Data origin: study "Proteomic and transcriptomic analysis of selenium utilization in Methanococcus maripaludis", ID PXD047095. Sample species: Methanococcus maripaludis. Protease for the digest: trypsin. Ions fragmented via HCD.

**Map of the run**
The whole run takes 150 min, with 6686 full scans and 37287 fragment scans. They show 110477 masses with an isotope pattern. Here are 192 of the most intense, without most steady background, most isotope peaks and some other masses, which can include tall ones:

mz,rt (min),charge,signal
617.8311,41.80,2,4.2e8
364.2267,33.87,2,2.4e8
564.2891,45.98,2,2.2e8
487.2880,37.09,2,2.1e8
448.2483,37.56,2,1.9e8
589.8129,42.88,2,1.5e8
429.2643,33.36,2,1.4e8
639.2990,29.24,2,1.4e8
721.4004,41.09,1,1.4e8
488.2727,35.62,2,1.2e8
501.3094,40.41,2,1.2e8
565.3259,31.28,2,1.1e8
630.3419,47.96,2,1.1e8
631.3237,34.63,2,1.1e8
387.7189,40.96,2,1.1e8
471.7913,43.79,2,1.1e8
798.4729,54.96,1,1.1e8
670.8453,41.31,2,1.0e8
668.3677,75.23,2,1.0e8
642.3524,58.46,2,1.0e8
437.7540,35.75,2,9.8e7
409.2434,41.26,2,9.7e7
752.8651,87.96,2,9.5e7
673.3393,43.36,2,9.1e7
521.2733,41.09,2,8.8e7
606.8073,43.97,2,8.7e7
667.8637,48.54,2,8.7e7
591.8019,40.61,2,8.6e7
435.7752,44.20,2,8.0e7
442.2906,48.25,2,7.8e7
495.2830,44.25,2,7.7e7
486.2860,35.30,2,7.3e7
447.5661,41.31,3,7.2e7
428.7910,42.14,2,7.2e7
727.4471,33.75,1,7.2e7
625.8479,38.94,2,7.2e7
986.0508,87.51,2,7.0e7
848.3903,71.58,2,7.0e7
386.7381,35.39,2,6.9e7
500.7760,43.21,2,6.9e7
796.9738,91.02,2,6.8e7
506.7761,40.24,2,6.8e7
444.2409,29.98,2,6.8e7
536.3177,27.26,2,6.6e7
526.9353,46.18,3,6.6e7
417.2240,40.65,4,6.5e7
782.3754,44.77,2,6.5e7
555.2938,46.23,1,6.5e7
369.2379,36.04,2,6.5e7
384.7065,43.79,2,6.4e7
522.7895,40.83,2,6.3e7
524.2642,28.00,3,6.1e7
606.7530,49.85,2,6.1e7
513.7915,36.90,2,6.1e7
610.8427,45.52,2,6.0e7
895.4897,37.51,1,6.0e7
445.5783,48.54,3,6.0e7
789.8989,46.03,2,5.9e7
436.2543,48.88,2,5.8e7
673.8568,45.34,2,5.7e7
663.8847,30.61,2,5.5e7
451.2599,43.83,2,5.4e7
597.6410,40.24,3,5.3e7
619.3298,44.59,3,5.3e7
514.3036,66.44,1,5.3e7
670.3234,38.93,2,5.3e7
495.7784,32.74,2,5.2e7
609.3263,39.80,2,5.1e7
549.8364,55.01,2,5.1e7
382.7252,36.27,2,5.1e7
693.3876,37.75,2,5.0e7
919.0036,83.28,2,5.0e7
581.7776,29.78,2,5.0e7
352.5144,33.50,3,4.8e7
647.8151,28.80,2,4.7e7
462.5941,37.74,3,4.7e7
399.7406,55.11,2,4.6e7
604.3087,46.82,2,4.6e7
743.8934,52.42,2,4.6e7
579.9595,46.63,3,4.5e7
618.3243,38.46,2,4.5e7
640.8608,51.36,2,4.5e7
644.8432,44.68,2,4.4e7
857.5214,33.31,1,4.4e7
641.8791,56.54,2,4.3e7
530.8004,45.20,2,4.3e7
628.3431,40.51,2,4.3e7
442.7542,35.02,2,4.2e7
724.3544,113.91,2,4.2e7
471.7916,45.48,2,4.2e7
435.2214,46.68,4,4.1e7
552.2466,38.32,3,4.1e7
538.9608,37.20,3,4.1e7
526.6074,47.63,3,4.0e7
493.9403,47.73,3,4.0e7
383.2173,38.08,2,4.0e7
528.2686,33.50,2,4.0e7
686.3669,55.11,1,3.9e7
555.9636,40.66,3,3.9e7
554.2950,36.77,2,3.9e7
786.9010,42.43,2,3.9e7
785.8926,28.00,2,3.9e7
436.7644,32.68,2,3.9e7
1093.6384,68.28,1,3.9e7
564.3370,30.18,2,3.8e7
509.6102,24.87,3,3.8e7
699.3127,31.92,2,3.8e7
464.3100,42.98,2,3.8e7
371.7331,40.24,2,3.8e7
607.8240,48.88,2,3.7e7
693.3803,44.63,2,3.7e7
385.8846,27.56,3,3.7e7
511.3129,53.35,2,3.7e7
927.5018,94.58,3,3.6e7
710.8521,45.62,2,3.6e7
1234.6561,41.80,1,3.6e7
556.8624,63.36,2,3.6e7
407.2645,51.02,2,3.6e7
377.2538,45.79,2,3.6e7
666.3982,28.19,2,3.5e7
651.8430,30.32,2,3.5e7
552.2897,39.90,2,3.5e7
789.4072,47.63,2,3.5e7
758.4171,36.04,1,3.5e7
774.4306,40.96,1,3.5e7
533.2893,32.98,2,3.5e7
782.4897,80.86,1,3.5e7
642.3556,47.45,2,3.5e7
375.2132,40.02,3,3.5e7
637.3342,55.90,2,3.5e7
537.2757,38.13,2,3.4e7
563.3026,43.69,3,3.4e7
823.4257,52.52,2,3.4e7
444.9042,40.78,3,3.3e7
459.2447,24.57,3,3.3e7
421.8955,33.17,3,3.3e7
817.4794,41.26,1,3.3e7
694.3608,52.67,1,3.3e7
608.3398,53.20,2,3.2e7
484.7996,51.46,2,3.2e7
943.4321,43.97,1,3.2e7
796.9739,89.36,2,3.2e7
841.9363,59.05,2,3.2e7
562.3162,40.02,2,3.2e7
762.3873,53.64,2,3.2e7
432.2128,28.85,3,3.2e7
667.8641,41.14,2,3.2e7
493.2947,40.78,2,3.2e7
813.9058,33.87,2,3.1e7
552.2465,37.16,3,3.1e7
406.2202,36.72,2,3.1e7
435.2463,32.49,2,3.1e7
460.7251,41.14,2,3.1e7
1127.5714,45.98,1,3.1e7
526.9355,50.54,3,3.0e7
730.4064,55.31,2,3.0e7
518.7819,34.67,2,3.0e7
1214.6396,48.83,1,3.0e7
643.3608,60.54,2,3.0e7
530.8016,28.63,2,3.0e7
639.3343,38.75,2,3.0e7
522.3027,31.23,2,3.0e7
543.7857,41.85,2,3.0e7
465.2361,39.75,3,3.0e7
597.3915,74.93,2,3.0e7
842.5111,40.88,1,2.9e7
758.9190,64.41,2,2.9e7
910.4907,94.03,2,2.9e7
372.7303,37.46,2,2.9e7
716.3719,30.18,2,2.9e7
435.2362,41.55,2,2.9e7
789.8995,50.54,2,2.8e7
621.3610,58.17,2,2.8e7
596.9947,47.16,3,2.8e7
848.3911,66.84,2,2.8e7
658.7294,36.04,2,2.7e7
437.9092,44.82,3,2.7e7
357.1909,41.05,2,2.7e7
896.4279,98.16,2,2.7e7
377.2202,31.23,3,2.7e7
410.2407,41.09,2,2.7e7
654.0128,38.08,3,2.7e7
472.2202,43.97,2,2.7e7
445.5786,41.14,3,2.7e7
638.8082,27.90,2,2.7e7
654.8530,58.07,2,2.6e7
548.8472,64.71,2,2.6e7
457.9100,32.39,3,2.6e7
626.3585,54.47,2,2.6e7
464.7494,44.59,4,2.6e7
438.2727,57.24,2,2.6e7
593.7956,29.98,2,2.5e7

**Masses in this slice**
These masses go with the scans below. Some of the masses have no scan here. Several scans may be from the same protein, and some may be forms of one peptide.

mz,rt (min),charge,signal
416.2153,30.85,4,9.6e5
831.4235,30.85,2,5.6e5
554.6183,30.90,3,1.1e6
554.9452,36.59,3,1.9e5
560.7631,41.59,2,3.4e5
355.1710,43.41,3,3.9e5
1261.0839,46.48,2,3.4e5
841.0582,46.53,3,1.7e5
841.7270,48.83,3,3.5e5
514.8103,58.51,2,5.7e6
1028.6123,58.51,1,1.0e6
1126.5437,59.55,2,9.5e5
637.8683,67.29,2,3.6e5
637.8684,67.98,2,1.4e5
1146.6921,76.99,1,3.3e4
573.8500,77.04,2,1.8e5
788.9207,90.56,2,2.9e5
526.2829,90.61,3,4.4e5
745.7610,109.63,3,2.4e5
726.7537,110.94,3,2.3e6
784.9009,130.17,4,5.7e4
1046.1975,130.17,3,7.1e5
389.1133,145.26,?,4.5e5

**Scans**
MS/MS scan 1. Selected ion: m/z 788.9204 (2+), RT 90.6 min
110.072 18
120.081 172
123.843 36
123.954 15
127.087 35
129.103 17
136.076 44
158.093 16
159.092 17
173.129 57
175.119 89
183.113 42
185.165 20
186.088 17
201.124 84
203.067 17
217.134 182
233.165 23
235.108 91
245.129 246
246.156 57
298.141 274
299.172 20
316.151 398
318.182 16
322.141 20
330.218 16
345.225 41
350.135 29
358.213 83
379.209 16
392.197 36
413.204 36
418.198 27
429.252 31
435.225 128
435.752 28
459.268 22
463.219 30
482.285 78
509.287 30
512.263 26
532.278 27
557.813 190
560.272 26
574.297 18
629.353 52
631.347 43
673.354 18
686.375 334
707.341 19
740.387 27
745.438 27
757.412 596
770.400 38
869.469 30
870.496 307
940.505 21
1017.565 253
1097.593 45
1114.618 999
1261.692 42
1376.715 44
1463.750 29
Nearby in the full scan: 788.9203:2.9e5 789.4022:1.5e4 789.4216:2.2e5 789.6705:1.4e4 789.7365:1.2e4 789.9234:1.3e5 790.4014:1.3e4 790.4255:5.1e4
Annotated peaks: 175.12: y_1 +R, 246.16: y_2 +A, 345.23: y_3 +V, 482.29: y_4 +H, 629.35: y_5 +F, 686.38: y_6 +G, 757.41: y_7 +A, 379.21: y_7^2, 870.50: y_8 +I, 435.75: y_8^2, 1017.57: y_9 +F, 509.29: y_9^2, 1114.62: y_10 +P, 557.81: y_10^2, 1261.69: y_11 +F, 631.35: y_11^2, 1376.72: y_12 +D, 1463.75: y_13 +S, 201.12: b_2 +LS, 316.15: b_3 +D, 463.22: b_4 +F, 560.27: b_5 +P, 707.34: b_6 +F, 158.09: y_1-NH3, 740.39: y_7-NH3, 1097.59: y_10-NH3, 183.11: b_2-H2O, 298.14: b_3-H2O, 173.13: a_2, 435.23: a_4, 532.28: a_5, 203.07: internal SD, 217.13: internal FP-CO, 245.13: internal FP, 350.14: internal SDF, 358.21: internal PFI, 392.20: internal FPF, 429.25: internal PFIA, 110.07: H immonium, 120.08: F immonium
Suggested sequence: LSDFPFIAGFHVAR
Probability correct: 99%
Protein: Hydrogenase expression/formation protein (HNP85_001735, A0A8T4CN34)

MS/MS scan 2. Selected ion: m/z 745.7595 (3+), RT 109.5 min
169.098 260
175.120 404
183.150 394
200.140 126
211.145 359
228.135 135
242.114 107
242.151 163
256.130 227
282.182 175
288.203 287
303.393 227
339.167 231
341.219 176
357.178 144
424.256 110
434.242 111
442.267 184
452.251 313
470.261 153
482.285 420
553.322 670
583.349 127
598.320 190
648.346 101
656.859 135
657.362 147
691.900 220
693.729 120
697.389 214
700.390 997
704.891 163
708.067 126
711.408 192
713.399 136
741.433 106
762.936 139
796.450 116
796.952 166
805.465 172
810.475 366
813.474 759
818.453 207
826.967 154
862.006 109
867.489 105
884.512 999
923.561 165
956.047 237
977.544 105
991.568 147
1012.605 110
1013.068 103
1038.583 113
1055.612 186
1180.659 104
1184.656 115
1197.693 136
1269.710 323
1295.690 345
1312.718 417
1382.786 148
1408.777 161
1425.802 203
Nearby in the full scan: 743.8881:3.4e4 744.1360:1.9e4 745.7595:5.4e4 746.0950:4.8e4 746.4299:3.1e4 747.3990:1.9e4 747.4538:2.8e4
Annotated peaks: 175.12: y_1 +R, 288.20: y_2 +L, 1055.61: y_8, 1184.66: y_9 +E, 1312.72: y_11 +GA, 656.86: y_11^2, 1425.80: y_12 +I, 713.40: y_12^2, 762.94: y_13^2 +V, 826.97: y_14^2 +Q, 977.54: y_17^2 +STI, 1013.07: y_18^2 +A, 708.07: y_19^3 +P, 211.15: b_2 +LP, 282.18: b_3 +A, 470.26: b_5 +ST, 583.35: b_6 +I, 711.41: b_7 +Q, 810.48: b_8 +V, 923.56: b_9 +I, 1180.66: b_12 +GAE, 1408.78: b_13 +K(+100.02), 704.89: b_13^2, 796.95: b_15^2 +AL, 1038.58: y_8-NH3, 1295.69: y_11-NH3, 648.35: y_11-NH3^2, 818.45: y_14-NH3^2, 452.25: b_5-H2O, 183.15: a_2, 442.27: a_5, 169.10: internal PA, 200.14: internal QV-CO, 228.14: internal QV, 242.15: internal IQ, 256.13: internal PAS, 341.22: internal IQV, 357.18: internal PAST, 598.32: internal PASTIQ, 657.36: y_11^2+i
Suggested sequence: LPASTIQVIGAEK(+100.02)ALFAHLR
Probability correct: 65%
Protein: Nucleolar protein 56 (HNP88_000589, A0A7J9NLS1), if the peptide is right

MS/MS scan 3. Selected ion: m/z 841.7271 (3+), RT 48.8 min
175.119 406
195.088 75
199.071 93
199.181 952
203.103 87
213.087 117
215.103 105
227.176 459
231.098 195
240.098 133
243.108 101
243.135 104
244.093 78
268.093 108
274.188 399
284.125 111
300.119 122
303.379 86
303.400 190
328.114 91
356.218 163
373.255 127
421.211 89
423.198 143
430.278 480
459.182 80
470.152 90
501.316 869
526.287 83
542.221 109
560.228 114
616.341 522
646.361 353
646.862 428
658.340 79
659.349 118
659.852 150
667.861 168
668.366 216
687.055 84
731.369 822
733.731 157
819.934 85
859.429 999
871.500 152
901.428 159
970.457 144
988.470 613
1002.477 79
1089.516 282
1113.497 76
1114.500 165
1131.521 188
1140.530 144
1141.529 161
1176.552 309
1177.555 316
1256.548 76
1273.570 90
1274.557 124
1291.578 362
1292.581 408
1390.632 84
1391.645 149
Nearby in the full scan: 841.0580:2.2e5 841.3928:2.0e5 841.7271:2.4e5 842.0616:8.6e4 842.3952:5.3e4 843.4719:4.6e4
Annotated peaks: 175.12: y_1 +R, 274.19: y_2 +V, 373.26: y_3 +V, 430.28: y_4 +G, 501.32: y_5 +A, 616.34: y_6 +D, 731.37: y_7 +D, 859.43: y_8 +Q, 988.47: y_9 +E, 1089.52: y_10 +T, 1176.55: y_11 +S, 1291.58: y_12 +D, 227.18: b_2 +II, 356.22: b_3 +E, 658.34: b_6 +STN, 901.43: b_8 +QD, 1002.48: b_9 +T, 1131.52: b_10 +E, 421.21: y_8-H2O^2, 970.46: y_9-H2O, 1273.57: y_12-H2O, 1274.56: y_12-NH3, 526.29: b_5-H2O, 1114.50: b_10-NH3, 199.18: a_2, 203.10: internal TE-CO, 213.09: internal TE-H2O, 215.10: internal VD, 231.10: internal TE, 243.11: internal NQ, 243.14: internal IE, 244.09: internal QD, 459.18: internal TNQD, 1177.56: y_11+i, 1292.58: y_12+i
Suggested sequence: IIESTNQDTEVDSTEQDDAGVVR as its M+2 isotope
Probability correct: 99%
Protein: Hydrogenase expression/formation protein (HNP85_001735, A0A8T4CN34)

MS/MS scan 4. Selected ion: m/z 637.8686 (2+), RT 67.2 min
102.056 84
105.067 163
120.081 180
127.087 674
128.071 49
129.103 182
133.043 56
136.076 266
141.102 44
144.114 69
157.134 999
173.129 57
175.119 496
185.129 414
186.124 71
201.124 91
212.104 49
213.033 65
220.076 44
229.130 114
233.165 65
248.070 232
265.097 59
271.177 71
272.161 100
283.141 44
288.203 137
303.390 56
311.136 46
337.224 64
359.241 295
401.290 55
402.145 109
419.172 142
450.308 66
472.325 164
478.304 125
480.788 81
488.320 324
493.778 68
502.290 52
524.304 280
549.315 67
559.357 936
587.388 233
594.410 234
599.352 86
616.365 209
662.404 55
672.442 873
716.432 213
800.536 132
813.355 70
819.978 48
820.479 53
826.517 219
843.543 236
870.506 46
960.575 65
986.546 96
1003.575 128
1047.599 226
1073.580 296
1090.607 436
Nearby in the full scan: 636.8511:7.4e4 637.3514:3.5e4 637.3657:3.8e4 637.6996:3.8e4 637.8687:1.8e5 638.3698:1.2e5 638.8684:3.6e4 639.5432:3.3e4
Annotated peaks: 175.12: y_1 +R, 288.20: y_2 +I, 359.24: y_3 +A, 472.33: y_4 +I, 559.36: y_5 +S, 672.44: y_6 +I, 843.54: y_7 +K(+43.01), 1003.58: y_8 +C(+57.02), 502.29: y_8^2, 1090.61: y_9 +S, 185.13: b_2 +AI, 272.16: b_3 +S, 271.18: y_2-NH3, 826.52: y_7-NH3, 986.55: y_8-NH3, 493.78: y_8-NH3^2, 1073.58: y_9-NH3, 157.13: a_2, 173.13: internal IS-CO, 201.12: internal IS, 220.08: internal SC(+57.02)-CO, 248.07: internal SC(+57.02), 419.17: internal SC(+57.02)K(+43.01), 133.04: C(cam) immonium
Suggested sequence: AISC(+57.02)K(+43.01)ISIAIR
Probability correct: 90%
Protein: Nucleolar protein 56 (HNP88_000589, A0A7J9NLS1)

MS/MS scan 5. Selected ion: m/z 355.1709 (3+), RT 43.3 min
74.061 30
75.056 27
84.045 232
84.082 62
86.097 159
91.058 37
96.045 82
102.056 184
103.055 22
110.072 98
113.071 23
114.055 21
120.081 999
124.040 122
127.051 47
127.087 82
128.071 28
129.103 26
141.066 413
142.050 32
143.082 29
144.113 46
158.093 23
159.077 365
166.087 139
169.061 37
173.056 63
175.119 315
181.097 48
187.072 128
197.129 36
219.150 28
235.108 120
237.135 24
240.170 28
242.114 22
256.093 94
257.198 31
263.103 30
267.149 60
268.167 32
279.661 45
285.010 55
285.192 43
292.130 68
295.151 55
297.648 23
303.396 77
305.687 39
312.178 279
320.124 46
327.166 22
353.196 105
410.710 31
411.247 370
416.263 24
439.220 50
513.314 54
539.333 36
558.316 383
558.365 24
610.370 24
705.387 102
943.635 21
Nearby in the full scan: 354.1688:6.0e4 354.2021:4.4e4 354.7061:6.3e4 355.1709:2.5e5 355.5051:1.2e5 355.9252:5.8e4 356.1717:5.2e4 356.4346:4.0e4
Annotated peaks: 175.12: y_1 +R, 312.18: y_2 +H, 411.25: y_3 +V, 558.32: y_4 +F, 279.66: y_4^2, 705.39: y_5 +F, 353.20: y_5^2, 410.71: y_6^2 +D, 439.22: y_7^2 +G, 187.07: b_2 +GE, 158.09: y_1-NH3, 295.15: y_2-NH3, 169.06: b_2-H2O, 159.08: a_2, 173.06: internal GD, 235.11: internal DF-CO, 237.14: internal VH, 263.10: internal DF, 320.12: internal GDF, 84.05: E-H2O immonium, 102.06: E immonium, 110.07: H immonium, 120.08: F immonium
Suggested sequence: GEGDFFVHR
Probability correct: 99%
Protein: Hydrogenase expression/formation protein (HNP85_001735, A0A8T4CN34)

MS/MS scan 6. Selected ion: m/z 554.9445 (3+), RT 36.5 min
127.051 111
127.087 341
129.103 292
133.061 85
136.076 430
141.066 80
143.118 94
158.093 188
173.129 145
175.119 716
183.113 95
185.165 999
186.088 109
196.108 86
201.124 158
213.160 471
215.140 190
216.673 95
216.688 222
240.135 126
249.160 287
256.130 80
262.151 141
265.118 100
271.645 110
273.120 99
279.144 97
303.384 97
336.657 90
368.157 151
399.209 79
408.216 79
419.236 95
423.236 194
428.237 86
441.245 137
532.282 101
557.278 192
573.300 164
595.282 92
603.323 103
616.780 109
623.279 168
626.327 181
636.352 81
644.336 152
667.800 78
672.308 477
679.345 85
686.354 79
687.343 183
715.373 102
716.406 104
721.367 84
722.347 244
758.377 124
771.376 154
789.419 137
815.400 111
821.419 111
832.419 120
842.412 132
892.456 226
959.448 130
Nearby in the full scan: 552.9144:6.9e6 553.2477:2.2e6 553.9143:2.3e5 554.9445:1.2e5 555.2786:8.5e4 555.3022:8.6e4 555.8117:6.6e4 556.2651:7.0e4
Annotated peaks: 175.12: y_1 +R, 262.15: y_2 +S, 399.21: y_3 +H, 557.28: y_5 +GT, 279.14: y_5^2, 672.31: y_6 +D, 336.66: y_6^2, 771.38: y_7 +V, 842.41: y_8 +A, 623.28: b_6, 722.35: b_7 +V, 821.42: b_8 +V, 892.46: b_9 +A, 158.09: y_1-NH3, 595.28: a_6
Suggested sequence: AN(+0.98)AEHVVVAVDGTHSR
Probability correct: 65%
Protein: Hydrogenase expression/formation protein (HNP85_001735, A0A8T4CN34), if the peptide is right

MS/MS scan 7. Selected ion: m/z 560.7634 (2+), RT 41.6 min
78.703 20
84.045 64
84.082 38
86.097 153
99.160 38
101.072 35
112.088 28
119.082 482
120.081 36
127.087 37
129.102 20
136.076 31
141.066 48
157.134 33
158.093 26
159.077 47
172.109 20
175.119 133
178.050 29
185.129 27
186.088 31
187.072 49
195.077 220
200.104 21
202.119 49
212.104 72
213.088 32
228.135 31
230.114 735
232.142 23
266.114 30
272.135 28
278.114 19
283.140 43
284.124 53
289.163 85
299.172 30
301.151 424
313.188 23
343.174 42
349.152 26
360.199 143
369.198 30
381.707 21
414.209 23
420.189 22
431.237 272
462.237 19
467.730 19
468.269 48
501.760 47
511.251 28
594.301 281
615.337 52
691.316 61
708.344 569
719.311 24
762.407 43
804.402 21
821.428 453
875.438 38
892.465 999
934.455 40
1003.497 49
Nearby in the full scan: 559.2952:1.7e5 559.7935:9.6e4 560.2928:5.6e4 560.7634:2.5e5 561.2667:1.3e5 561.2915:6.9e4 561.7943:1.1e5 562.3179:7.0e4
Annotated peaks: 175.12: y_1 +R, 369.20: y_2 +H(+57.02), 468.27: y_3 +V, 615.34: y_4 +F, 762.41: y_5 +F, 381.71: y_5^2, 934.46: y_7 +GD, 467.73: y_7^2, 187.07: b_2 +GE, 158.09: y_1-NH3, 159.08: a_2, 84.05: E-H2O immonium, 112.09: R-NH3 immonium, 120.08: F immonium
Suggested sequence: GEGDFFVH(+57.02)R
Probability correct: 40%
Protein: Hydrogenase expression/formation protein (HNP85_001735, A0A8T4CN34), if the peptide is right

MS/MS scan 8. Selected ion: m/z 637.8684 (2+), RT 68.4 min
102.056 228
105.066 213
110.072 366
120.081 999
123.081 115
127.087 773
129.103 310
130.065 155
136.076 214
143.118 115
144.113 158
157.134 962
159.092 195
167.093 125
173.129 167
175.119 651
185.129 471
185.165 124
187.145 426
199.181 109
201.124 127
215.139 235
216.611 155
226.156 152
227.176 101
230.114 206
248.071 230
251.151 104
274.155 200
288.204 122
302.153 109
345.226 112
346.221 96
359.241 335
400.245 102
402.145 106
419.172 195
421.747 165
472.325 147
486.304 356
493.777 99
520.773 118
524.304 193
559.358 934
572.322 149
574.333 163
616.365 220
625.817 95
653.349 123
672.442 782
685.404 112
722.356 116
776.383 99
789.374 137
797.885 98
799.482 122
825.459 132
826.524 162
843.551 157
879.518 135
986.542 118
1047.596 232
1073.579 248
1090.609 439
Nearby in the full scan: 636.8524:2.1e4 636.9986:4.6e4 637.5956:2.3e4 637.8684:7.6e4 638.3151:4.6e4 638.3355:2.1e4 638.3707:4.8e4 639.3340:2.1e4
Same precursor as scan 4. The peaks in common include scan 4's y_1, y_2, y_3, y_4, y_5, y_6, y_7 and y_9.
Annotated peaks: 175.12: y_1 +R, 288.20: y_2 +I, 359.24: y_3 +A, 472.33: y_4 +I, 559.36: y_5 +S, 672.44: y_6 +I, 843.55: y_7 +K(+43.01), 1090.61: y_9 +SC(+57.02), 185.13: b_2 +AI, 302.15: b_5^2 +SC(+57.02)K(+43.01), 826.52: y_7-NH3, 986.54: y_8-NH3, 493.78: y_8-NH3^2, 1073.58: y_9-NH3, 157.13: a_2, 419.17: internal SC(+57.02)K(+43.01)
Suggested sequence: AISC(+57.02)K(+43.01)ISIAIR
Probability correct: 90%
Protein: Nucleolar protein 56 (HNP88_000589, A0A7J9NLS1)

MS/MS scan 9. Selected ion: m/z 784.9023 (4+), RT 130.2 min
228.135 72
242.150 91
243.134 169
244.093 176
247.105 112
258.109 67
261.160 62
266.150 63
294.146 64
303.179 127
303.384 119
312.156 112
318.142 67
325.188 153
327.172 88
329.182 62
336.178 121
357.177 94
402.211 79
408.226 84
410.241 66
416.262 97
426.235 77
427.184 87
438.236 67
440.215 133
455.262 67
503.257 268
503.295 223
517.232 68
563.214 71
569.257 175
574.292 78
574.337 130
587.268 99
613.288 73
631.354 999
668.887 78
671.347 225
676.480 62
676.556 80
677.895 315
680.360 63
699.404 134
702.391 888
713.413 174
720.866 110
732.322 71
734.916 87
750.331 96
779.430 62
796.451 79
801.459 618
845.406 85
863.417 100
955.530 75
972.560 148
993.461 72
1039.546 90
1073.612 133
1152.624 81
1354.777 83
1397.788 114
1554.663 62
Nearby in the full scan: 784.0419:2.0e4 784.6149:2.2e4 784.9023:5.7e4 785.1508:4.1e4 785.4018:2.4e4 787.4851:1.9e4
Annotated peaks: 303.18: y_3 +GAR, 416.26: y_4 +L, 503.30: y_5 +S, 574.34: y_6 +A, 631.35: y_7 +G, 702.39: y_8 +A, 801.46: y_9 +V, 1354.78: y_14, 677.90: y_14^2, 713.41: y_15^2 +A, 587.27: b_5, 750.33: b_6 +Y, 863.42: b_7 +L, 668.89: y_14-H2O^2, 312.16: b_3-H2O, 440.22: b_4-H2O, 569.26: b_5-H2O, 732.32: b_6-H2O, 845.41: b_7-H2O, 228.14: internal NL, 242.15: internal LQ, 258.11: internal QE, 325.19: internal PNL, 329.18: internal SLQ, 426.24: internal PNLT
Suggested sequence: ESLQEYLE(+14.02)TSM(+15.99)NE(+14.02)IAPNLTKVAGASLGAR
Probability correct: 35%
Protein: Nucleolar protein 56 (HNP88_000589, A0A7J9NLS1), if the peptide is right

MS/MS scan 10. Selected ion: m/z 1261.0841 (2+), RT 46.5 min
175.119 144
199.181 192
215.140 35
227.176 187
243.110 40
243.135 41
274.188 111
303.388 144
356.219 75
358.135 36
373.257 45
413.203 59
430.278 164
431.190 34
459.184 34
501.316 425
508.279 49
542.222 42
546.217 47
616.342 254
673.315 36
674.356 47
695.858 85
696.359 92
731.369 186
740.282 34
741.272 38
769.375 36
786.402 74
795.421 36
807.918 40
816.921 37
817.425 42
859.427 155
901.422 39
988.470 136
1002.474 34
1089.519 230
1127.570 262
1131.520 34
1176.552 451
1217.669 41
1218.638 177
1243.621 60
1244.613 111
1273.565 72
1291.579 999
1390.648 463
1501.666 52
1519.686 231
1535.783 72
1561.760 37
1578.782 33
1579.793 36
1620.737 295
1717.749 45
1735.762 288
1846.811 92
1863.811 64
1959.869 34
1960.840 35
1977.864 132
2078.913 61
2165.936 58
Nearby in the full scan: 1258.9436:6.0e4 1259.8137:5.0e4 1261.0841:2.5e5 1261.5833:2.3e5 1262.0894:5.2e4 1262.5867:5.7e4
Annotated peaks: 175.12: y_1 +R, 274.19: y_2 +V, 373.26: y_3 +V, 430.28: y_4 +G, 501.32: y_5 +A, 616.34: y_6 +D, 731.37: y_7 +D, 859.43: y_8 +Q, 988.47: y_9 +E, 1089.52: y_10 +T, 1176.55: y_11 +S, 1291.58: y_12 +D, 1390.65: y_13 +V, 1519.69: y_14 +E, 1620.74: y_15 +T, 1735.76: y_16 +D, 1863.81: y_17 +Q, 1977.86: y_18 +N, 2078.91: y_19 +T, 2165.94: y_20 +S, 227.18: b_2 +II, 356.22: b_3 +E, 786.40: b_7, 901.42: b_8 +D, 1002.47: b_9 +T, 1131.52: b_10 +E, 1273.57: y_12-H2O, 1501.67: y_14-H2O, 1717.75: y_16-H2O, 1846.81: y_17-NH3, 1959.87: y_18-H2O, 1960.84: y_18-NH3, 769.38: b_7-NH3, 199.18: a_2, 215.14: internal IE-CO, 243.11: internal NQ, 243.14: internal IE, 358.14: internal NQD, 431.19: internal STNQ, 459.18: internal TNQD
Suggested sequence: IIESTNQDTEVDSTEQDDAGVVR
Probability correct: 99%
Protein: Hydrogenase expression/formation protein (HNP85_001735, A0A8T4CN34)

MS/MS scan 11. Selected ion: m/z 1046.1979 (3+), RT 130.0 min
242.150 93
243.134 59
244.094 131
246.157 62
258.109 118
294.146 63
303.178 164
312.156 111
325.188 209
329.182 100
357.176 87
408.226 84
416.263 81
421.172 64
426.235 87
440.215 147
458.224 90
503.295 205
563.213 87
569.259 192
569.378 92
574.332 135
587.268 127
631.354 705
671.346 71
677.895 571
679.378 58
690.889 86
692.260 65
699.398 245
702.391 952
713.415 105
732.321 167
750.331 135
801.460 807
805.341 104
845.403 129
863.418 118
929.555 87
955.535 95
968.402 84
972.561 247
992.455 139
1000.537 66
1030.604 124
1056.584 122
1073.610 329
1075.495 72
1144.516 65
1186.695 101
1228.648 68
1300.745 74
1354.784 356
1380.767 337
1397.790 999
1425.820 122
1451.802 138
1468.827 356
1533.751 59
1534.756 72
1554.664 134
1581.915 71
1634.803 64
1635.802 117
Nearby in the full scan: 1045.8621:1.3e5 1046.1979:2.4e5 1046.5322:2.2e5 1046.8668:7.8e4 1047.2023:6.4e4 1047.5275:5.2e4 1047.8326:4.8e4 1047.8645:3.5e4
Annotated peaks: 246.16: y_2 +AR, 303.18: y_3 +G, 416.26: y_4 +L, 503.30: y_5 +S, 574.33: y_6 +A, 631.35: y_7 +G, 702.39: y_8 +A, 801.46: y_9 +V, 929.56: y_10 +K, 1030.60: y_11 +T, 1354.78: y_14 +PNL, 677.90: y_14^2, 1425.82: y_15 +A, 713.42: y_15^2, 458.22: b_4, 587.27: b_5 +E, 750.33: b_6 +Y, 863.42: b_7 +L, 312.16: b_3-H2O, 440.22: b_4-H2O, 569.26: b_5-H2O, 732.32: b_6-H2O, 845.40: b_7-H2O, 242.15: internal LQ, 258.11: internal QE, 325.19: internal PNL, 329.18: internal SLQ, 421.17: internal QEY, 426.24: internal PNLT
Suggested sequence: ESLQEYLE(+14.02)TSM(+15.99)NE(+14.02)IAPNLTKVAGASLGAR
Probability correct: 45%
Protein: Nucleolar protein 56 (HNP88_000589, A0A7J9NLS1), if the peptide is right

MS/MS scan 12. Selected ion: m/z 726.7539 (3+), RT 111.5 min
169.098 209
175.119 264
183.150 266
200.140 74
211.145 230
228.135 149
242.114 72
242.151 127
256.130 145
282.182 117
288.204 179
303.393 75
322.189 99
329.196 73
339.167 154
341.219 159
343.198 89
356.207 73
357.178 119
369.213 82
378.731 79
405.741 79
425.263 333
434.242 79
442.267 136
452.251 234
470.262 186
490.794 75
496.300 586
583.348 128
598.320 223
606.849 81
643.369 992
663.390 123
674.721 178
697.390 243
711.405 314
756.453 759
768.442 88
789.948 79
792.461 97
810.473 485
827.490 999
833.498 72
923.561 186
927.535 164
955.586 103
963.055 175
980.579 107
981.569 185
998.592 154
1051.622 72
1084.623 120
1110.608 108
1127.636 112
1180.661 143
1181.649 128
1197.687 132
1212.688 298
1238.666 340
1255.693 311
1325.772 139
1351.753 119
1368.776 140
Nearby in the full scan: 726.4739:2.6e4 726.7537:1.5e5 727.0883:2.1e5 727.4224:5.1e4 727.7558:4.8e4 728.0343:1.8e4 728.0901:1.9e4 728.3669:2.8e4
Annotated peaks: 175.12: y_1 +R, 288.20: y_2 +L, 425.26: y_3 +H, 496.30: y_4 +A, 643.37: y_5 +F, 322.19: y_5^2, 756.45: y_6 +L, 378.73: y_6^2, 827.49: y_7 +A, 998.59: y_8 +K(+43.01), 1127.64: y_9 +E, 1255.69: y_11 +GA, 1368.78: y_12 +I, 211.15: b_2 +PL, 282.18: b_3 +A, 369.21: b_4 +S, 470.26: b_5 +T, 583.35: b_6 +I, 711.41: b_7 +Q, 810.47: b_8 +V, 923.56: b_9 +I, 980.58: b_10 +G, 1051.62: b_11 +A, 1180.66: b_12 +E, 1351.75: b_13 +K(+43.01), 768.44: b_15^2 +AL, 981.57: y_8-NH3, 1110.61: y_9-NH3, 1181.65: y_10-NH3, 1238.67: y_11-NH3, 789.95: y_14-NH3^2, 452.25: b_5-H2O, 792.46: b_8-H2O, 183.15: a_2, 341.22: a_4, 442.27: a_5, 200.14: internal QV-CO, 228.14: internal QV, 242.15: internal IQ, 343.20: internal TIQ
Suggested sequence: PLASTIQVIGAEK(+43.01)ALFAHLR
Probability correct: 40%
Close rivals: LPASTIQVIGAEK(+43.01)ALFAHLR (35%)
The order of two neighbouring residues is in doubt.

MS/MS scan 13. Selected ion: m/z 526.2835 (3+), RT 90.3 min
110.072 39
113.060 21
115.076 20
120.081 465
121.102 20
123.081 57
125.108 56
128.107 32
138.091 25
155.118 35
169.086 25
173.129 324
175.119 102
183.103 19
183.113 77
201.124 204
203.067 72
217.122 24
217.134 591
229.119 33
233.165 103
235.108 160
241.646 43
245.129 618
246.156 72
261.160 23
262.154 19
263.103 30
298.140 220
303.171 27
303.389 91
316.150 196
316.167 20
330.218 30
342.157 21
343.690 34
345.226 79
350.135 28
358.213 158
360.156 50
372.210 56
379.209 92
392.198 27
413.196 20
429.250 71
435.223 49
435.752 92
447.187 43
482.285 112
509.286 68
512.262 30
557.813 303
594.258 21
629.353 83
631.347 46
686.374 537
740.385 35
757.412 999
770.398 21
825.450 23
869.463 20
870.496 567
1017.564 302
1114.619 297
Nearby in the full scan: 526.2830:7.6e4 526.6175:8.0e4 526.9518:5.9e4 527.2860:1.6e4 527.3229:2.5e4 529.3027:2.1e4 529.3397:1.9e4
Same neutral mass as scan 1, at another charge and at about the same time. The peaks in common include that scan's y_7^2, y_8, y_8^2, y_9, y_9^2, y_10, y_10^2 and y_11^2.
Annotated peaks: 175.12: y_1 +R, 246.16: y_2 +A, 345.23: y_3 +V, 482.29: y_4 +H, 241.65: y_4^2, 629.35: y_5 +F, 686.37: y_6 +G, 343.69: y_6^2, 757.41: y_7 +A, 379.21: y_7^2, 870.50: y_8 +I, 435.75: y_8^2, 1017.56: y_9 +F, 509.29: y_9^2, 1114.62: y_10 +P, 557.81: y_10^2, 631.35: y_11^2 +F, 201.12: b_2 +LS, 316.15: b_3 +D, 740.39: y_7-NH3, 183.11: b_2-H2O, 298.14: b_3-H2O, 173.13: a_2, 203.07: internal SD, 217.13: internal FP-CO, 233.17: internal FI-CO, 235.11: internal DF-CO, 245.13: internal FP, 261.16: internal FI, 263.10: internal DF, 342.16: internal GFH, 350.14: internal SDF, 358.21: internal PFI, 360.16: internal DFP, 392.20: internal FPF, 413.20: internal AGFH, 429.25: internal PFIA, 447.19: internal SDFP, 110.07: H immonium, 120.08: F immonium
Suggested sequence: LSDFPFIAGFHVAR
Probability correct: 99%
Protein: Hydrogenase expression/formation protein (HNP85_001735, A0A8T4CN34)

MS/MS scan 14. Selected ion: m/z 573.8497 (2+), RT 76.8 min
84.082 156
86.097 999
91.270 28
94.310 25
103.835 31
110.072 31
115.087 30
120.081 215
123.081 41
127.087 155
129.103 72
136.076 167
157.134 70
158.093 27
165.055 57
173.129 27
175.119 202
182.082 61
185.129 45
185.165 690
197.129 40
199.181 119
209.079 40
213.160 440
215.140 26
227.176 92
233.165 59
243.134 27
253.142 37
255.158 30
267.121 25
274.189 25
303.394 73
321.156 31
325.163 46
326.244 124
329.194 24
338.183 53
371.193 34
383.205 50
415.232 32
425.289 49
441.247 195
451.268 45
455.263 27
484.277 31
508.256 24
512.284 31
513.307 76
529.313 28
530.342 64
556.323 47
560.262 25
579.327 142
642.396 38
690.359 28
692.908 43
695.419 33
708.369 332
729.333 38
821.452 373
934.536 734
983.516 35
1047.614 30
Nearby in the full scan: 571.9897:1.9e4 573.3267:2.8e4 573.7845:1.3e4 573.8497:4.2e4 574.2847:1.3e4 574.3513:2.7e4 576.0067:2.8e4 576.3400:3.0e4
Annotated peaks: 175.12: y_1 +R, 338.18: y_2 +Y, 451.27: y_3 +I, 579.33: y_4 +Q, 708.37: y_5 +E, 821.45: y_6 +L, 934.54: y_7 +L, 1047.61: y_8 +I, 213.16: b_2 +VI, 326.24: b_3 +L, 158.09: y_1-NH3, 321.16: y_2-NH3, 690.36: y_5-H2O, 185.17: a_2, 199.18: internal IL-CO, 215.14: internal LE-CO, 227.18: internal IL, 243.13: internal LE, 371.19: internal LEQ, 484.28: internal LLEQ, 86.10: L/I immonium, 136.08: Y immonium
Suggested sequence: VILLEQIYR
Probability correct: 99%
Protein: Putative ribosomal RNA large subunit methyltransferase H (rlmH, Q6LYF4)

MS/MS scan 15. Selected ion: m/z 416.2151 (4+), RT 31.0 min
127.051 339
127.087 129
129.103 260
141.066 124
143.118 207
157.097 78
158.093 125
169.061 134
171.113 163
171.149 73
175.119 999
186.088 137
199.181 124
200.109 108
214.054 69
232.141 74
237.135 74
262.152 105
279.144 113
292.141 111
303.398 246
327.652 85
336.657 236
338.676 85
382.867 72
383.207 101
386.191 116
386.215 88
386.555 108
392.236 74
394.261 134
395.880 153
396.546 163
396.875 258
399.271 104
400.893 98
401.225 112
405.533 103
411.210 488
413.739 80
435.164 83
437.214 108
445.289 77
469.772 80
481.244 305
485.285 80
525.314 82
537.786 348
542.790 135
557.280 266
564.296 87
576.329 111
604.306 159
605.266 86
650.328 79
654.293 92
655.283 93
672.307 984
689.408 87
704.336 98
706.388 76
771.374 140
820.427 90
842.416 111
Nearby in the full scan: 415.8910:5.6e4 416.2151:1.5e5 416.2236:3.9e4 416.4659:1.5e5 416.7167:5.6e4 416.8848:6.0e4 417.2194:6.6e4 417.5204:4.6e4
Annotated peaks: 175.12: y_1 +R, 262.15: y_2 +S, 200.11: y_3^2 +H, 557.28: y_5 +GT, 279.14: y_5^2, 672.31: y_6 +D, 336.66: y_6^2, 771.37: y_7 +V, 386.19: y_7^2, 842.42: y_8 +A, 186.09: b_2 +AN, 820.43: b_8, 654.29: y_6-H2O, 655.28: y_6-NH3, 327.65: y_6-H2O^2, 169.06: b_2-NH3, 605.27: b_6-NH3, 704.34: b_7-NH3, 158.09: a_2, 437.21: internal AEHV
Suggested sequence: ANAEHVVVAVDGTHSR
Probability correct: 99%
Protein: Hydrogenase expression/formation protein (HNP85_001735, A0A8T4CN34)

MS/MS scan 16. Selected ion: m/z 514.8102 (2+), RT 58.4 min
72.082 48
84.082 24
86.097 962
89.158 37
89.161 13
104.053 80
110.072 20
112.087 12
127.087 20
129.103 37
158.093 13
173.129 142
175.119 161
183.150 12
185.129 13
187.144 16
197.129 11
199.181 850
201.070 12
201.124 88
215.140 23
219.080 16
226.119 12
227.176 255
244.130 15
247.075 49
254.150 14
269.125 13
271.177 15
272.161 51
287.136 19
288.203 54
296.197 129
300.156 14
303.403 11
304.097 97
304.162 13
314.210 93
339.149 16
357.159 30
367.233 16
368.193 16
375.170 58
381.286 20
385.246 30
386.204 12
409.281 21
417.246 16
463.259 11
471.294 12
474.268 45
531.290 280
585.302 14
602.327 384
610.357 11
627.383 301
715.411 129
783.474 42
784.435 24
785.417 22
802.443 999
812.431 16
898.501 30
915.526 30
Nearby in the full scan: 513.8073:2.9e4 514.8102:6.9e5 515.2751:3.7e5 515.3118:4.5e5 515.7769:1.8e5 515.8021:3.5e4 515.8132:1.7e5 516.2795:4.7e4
Annotated peaks: 175.12: y_1 +R, 304.16: y_2 +E, 417.25: y_3 +I, 474.27: y_4 +G, 531.29: y_5 +G, 602.33: y_6 +A, 715.41: y_7 +L, 802.44: y_8 +S, 915.53: y_9 +I, 227.18: b_2 +LI, 314.21: b_3 +S, 158.09: y_1-NH3, 287.14: y_2-NH3, 585.30: y_6-NH3, 784.44: y_8-H2O, 785.42: y_8-NH3, 898.50: y_9-NH3, 296.20: b_3-H2O, 409.28: b_4-H2O, 199.18: a_2, 173.13: internal IS-CO, 185.13: internal LA, 201.12: internal IS, 254.15: internal SLA-H2O, 272.16: internal SLA, 300.16: internal GIE, 385.25: internal ISLA, 86.10: L/I immonium, 112.09: R-NH3 immonium
Suggested sequence: LISLAGGIER
Probability correct: 99%
Protein: Nucleolar protein 56 (HNP88_000589, A0A7J9NLS1)

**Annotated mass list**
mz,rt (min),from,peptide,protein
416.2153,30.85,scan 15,ANAEHVVVAVDGTHSR,Hydrogenase expression/formation protein (A0A8T4CN34)
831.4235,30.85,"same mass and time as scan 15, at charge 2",ANAEHVVVAVDGTHSR,Hydrogenase expression/formation protein (A0A8T4CN34)
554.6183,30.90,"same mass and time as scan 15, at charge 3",ANAEHVVVAVDGTHSR,Hydrogenase expression/formation protein (A0A8T4CN34)
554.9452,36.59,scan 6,AN(+0.98)AEHVVVAVDGTHSR (uncertain),"Hydrogenase expression/formation protein (A0A8T4CN34), if the peptide is right"
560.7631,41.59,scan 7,GEGDFFVH(+57.02)R (only a guess),"Hydrogenase expression/formation protein (A0A8T4CN34), if the peptide is right"
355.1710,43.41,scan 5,GEGDFFVHR,Hydrogenase expression/formation protein (A0A8T4CN34)
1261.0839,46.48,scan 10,IIESTNQDTEVDSTEQDDAGVVR,Hydrogenase expression/formation protein (A0A8T4CN34)
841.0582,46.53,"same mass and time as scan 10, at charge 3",IIESTNQDTEVDSTEQDDAGVVR,Hydrogenase expression/formation protein (A0A8T4CN34)
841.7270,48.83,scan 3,IIESTNQDTEVDSTEQDDAGVVR as its M+2 isotope,Hydrogenase expression/formation protein (A0A8T4CN34)
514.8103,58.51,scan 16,LISLAGGIER,Nucleolar protein 56 (A0A7J9NLS1)
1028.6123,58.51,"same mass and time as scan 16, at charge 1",LISLAGGIER,Nucleolar protein 56 (A0A7J9NLS1)
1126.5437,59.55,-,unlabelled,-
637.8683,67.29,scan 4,AISC(+57.02)K(+43.01)ISIAIR,Nucleolar protein 56 (A0A7J9NLS1)
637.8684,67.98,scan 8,AISC(+57.02)K(+43.01)ISIAIR,Nucleolar protein 56 (A0A7J9NLS1)
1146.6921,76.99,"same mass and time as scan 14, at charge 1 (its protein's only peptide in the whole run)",VILLEQIYR,rlmH (rests on one peptide)
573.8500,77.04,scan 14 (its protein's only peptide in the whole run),VILLEQIYR,rlmH (rests on one peptide)
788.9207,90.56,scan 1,LSDFPFIAGFHVAR,Hydrogenase expression/formation protein (A0A8T4CN34)
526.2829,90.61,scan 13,LSDFPFIAGFHVAR,Hydrogenase expression/formation protein (A0A8T4CN34)
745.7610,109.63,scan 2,LPASTIQVIGAEK(+100.02)ALFAHLR (uncertain),"Nucleolar protein 56 (A0A7J9NLS1), if the peptide is right"
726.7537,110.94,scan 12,PLASTIQVIGAEK(+43.01)ALFAHLR (only a guess),-
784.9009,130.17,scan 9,ESLQEYLE(+14.02)TSM(+15.99)NE(+14.02)IAPNLTKVAGASLGAR (only a guess),"Nucleolar protein 56 (A0A7J9NLS1), if the peptide is right"
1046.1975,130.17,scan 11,ESLQEYLE(+14.02)TSM(+15.99)NE(+14.02)IAPNLTKVAGASLGAR (only a guess),"Nucleolar protein 56 (A0A7J9NLS1), if the peptide is right"
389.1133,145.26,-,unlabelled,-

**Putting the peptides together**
- Scans 1, 3, 5, 10, 13 and 15: 4 peptides of Hydrogenase expression/formation protein (HNP85_001735, A0A8T4CN34). These scans cover residues 86-94 and 99-151 of its 447 residues. Scans 6 and 7 may belong here too.
- Scans 4, 8 and 16: 2 peptides of Nucleolar protein 56 (HNP88_000589, A0A7J9NLS1). These scans cover residues 267-276 and 330-340 of its 477 residues. Scans 2, 9 and 11 may belong here too.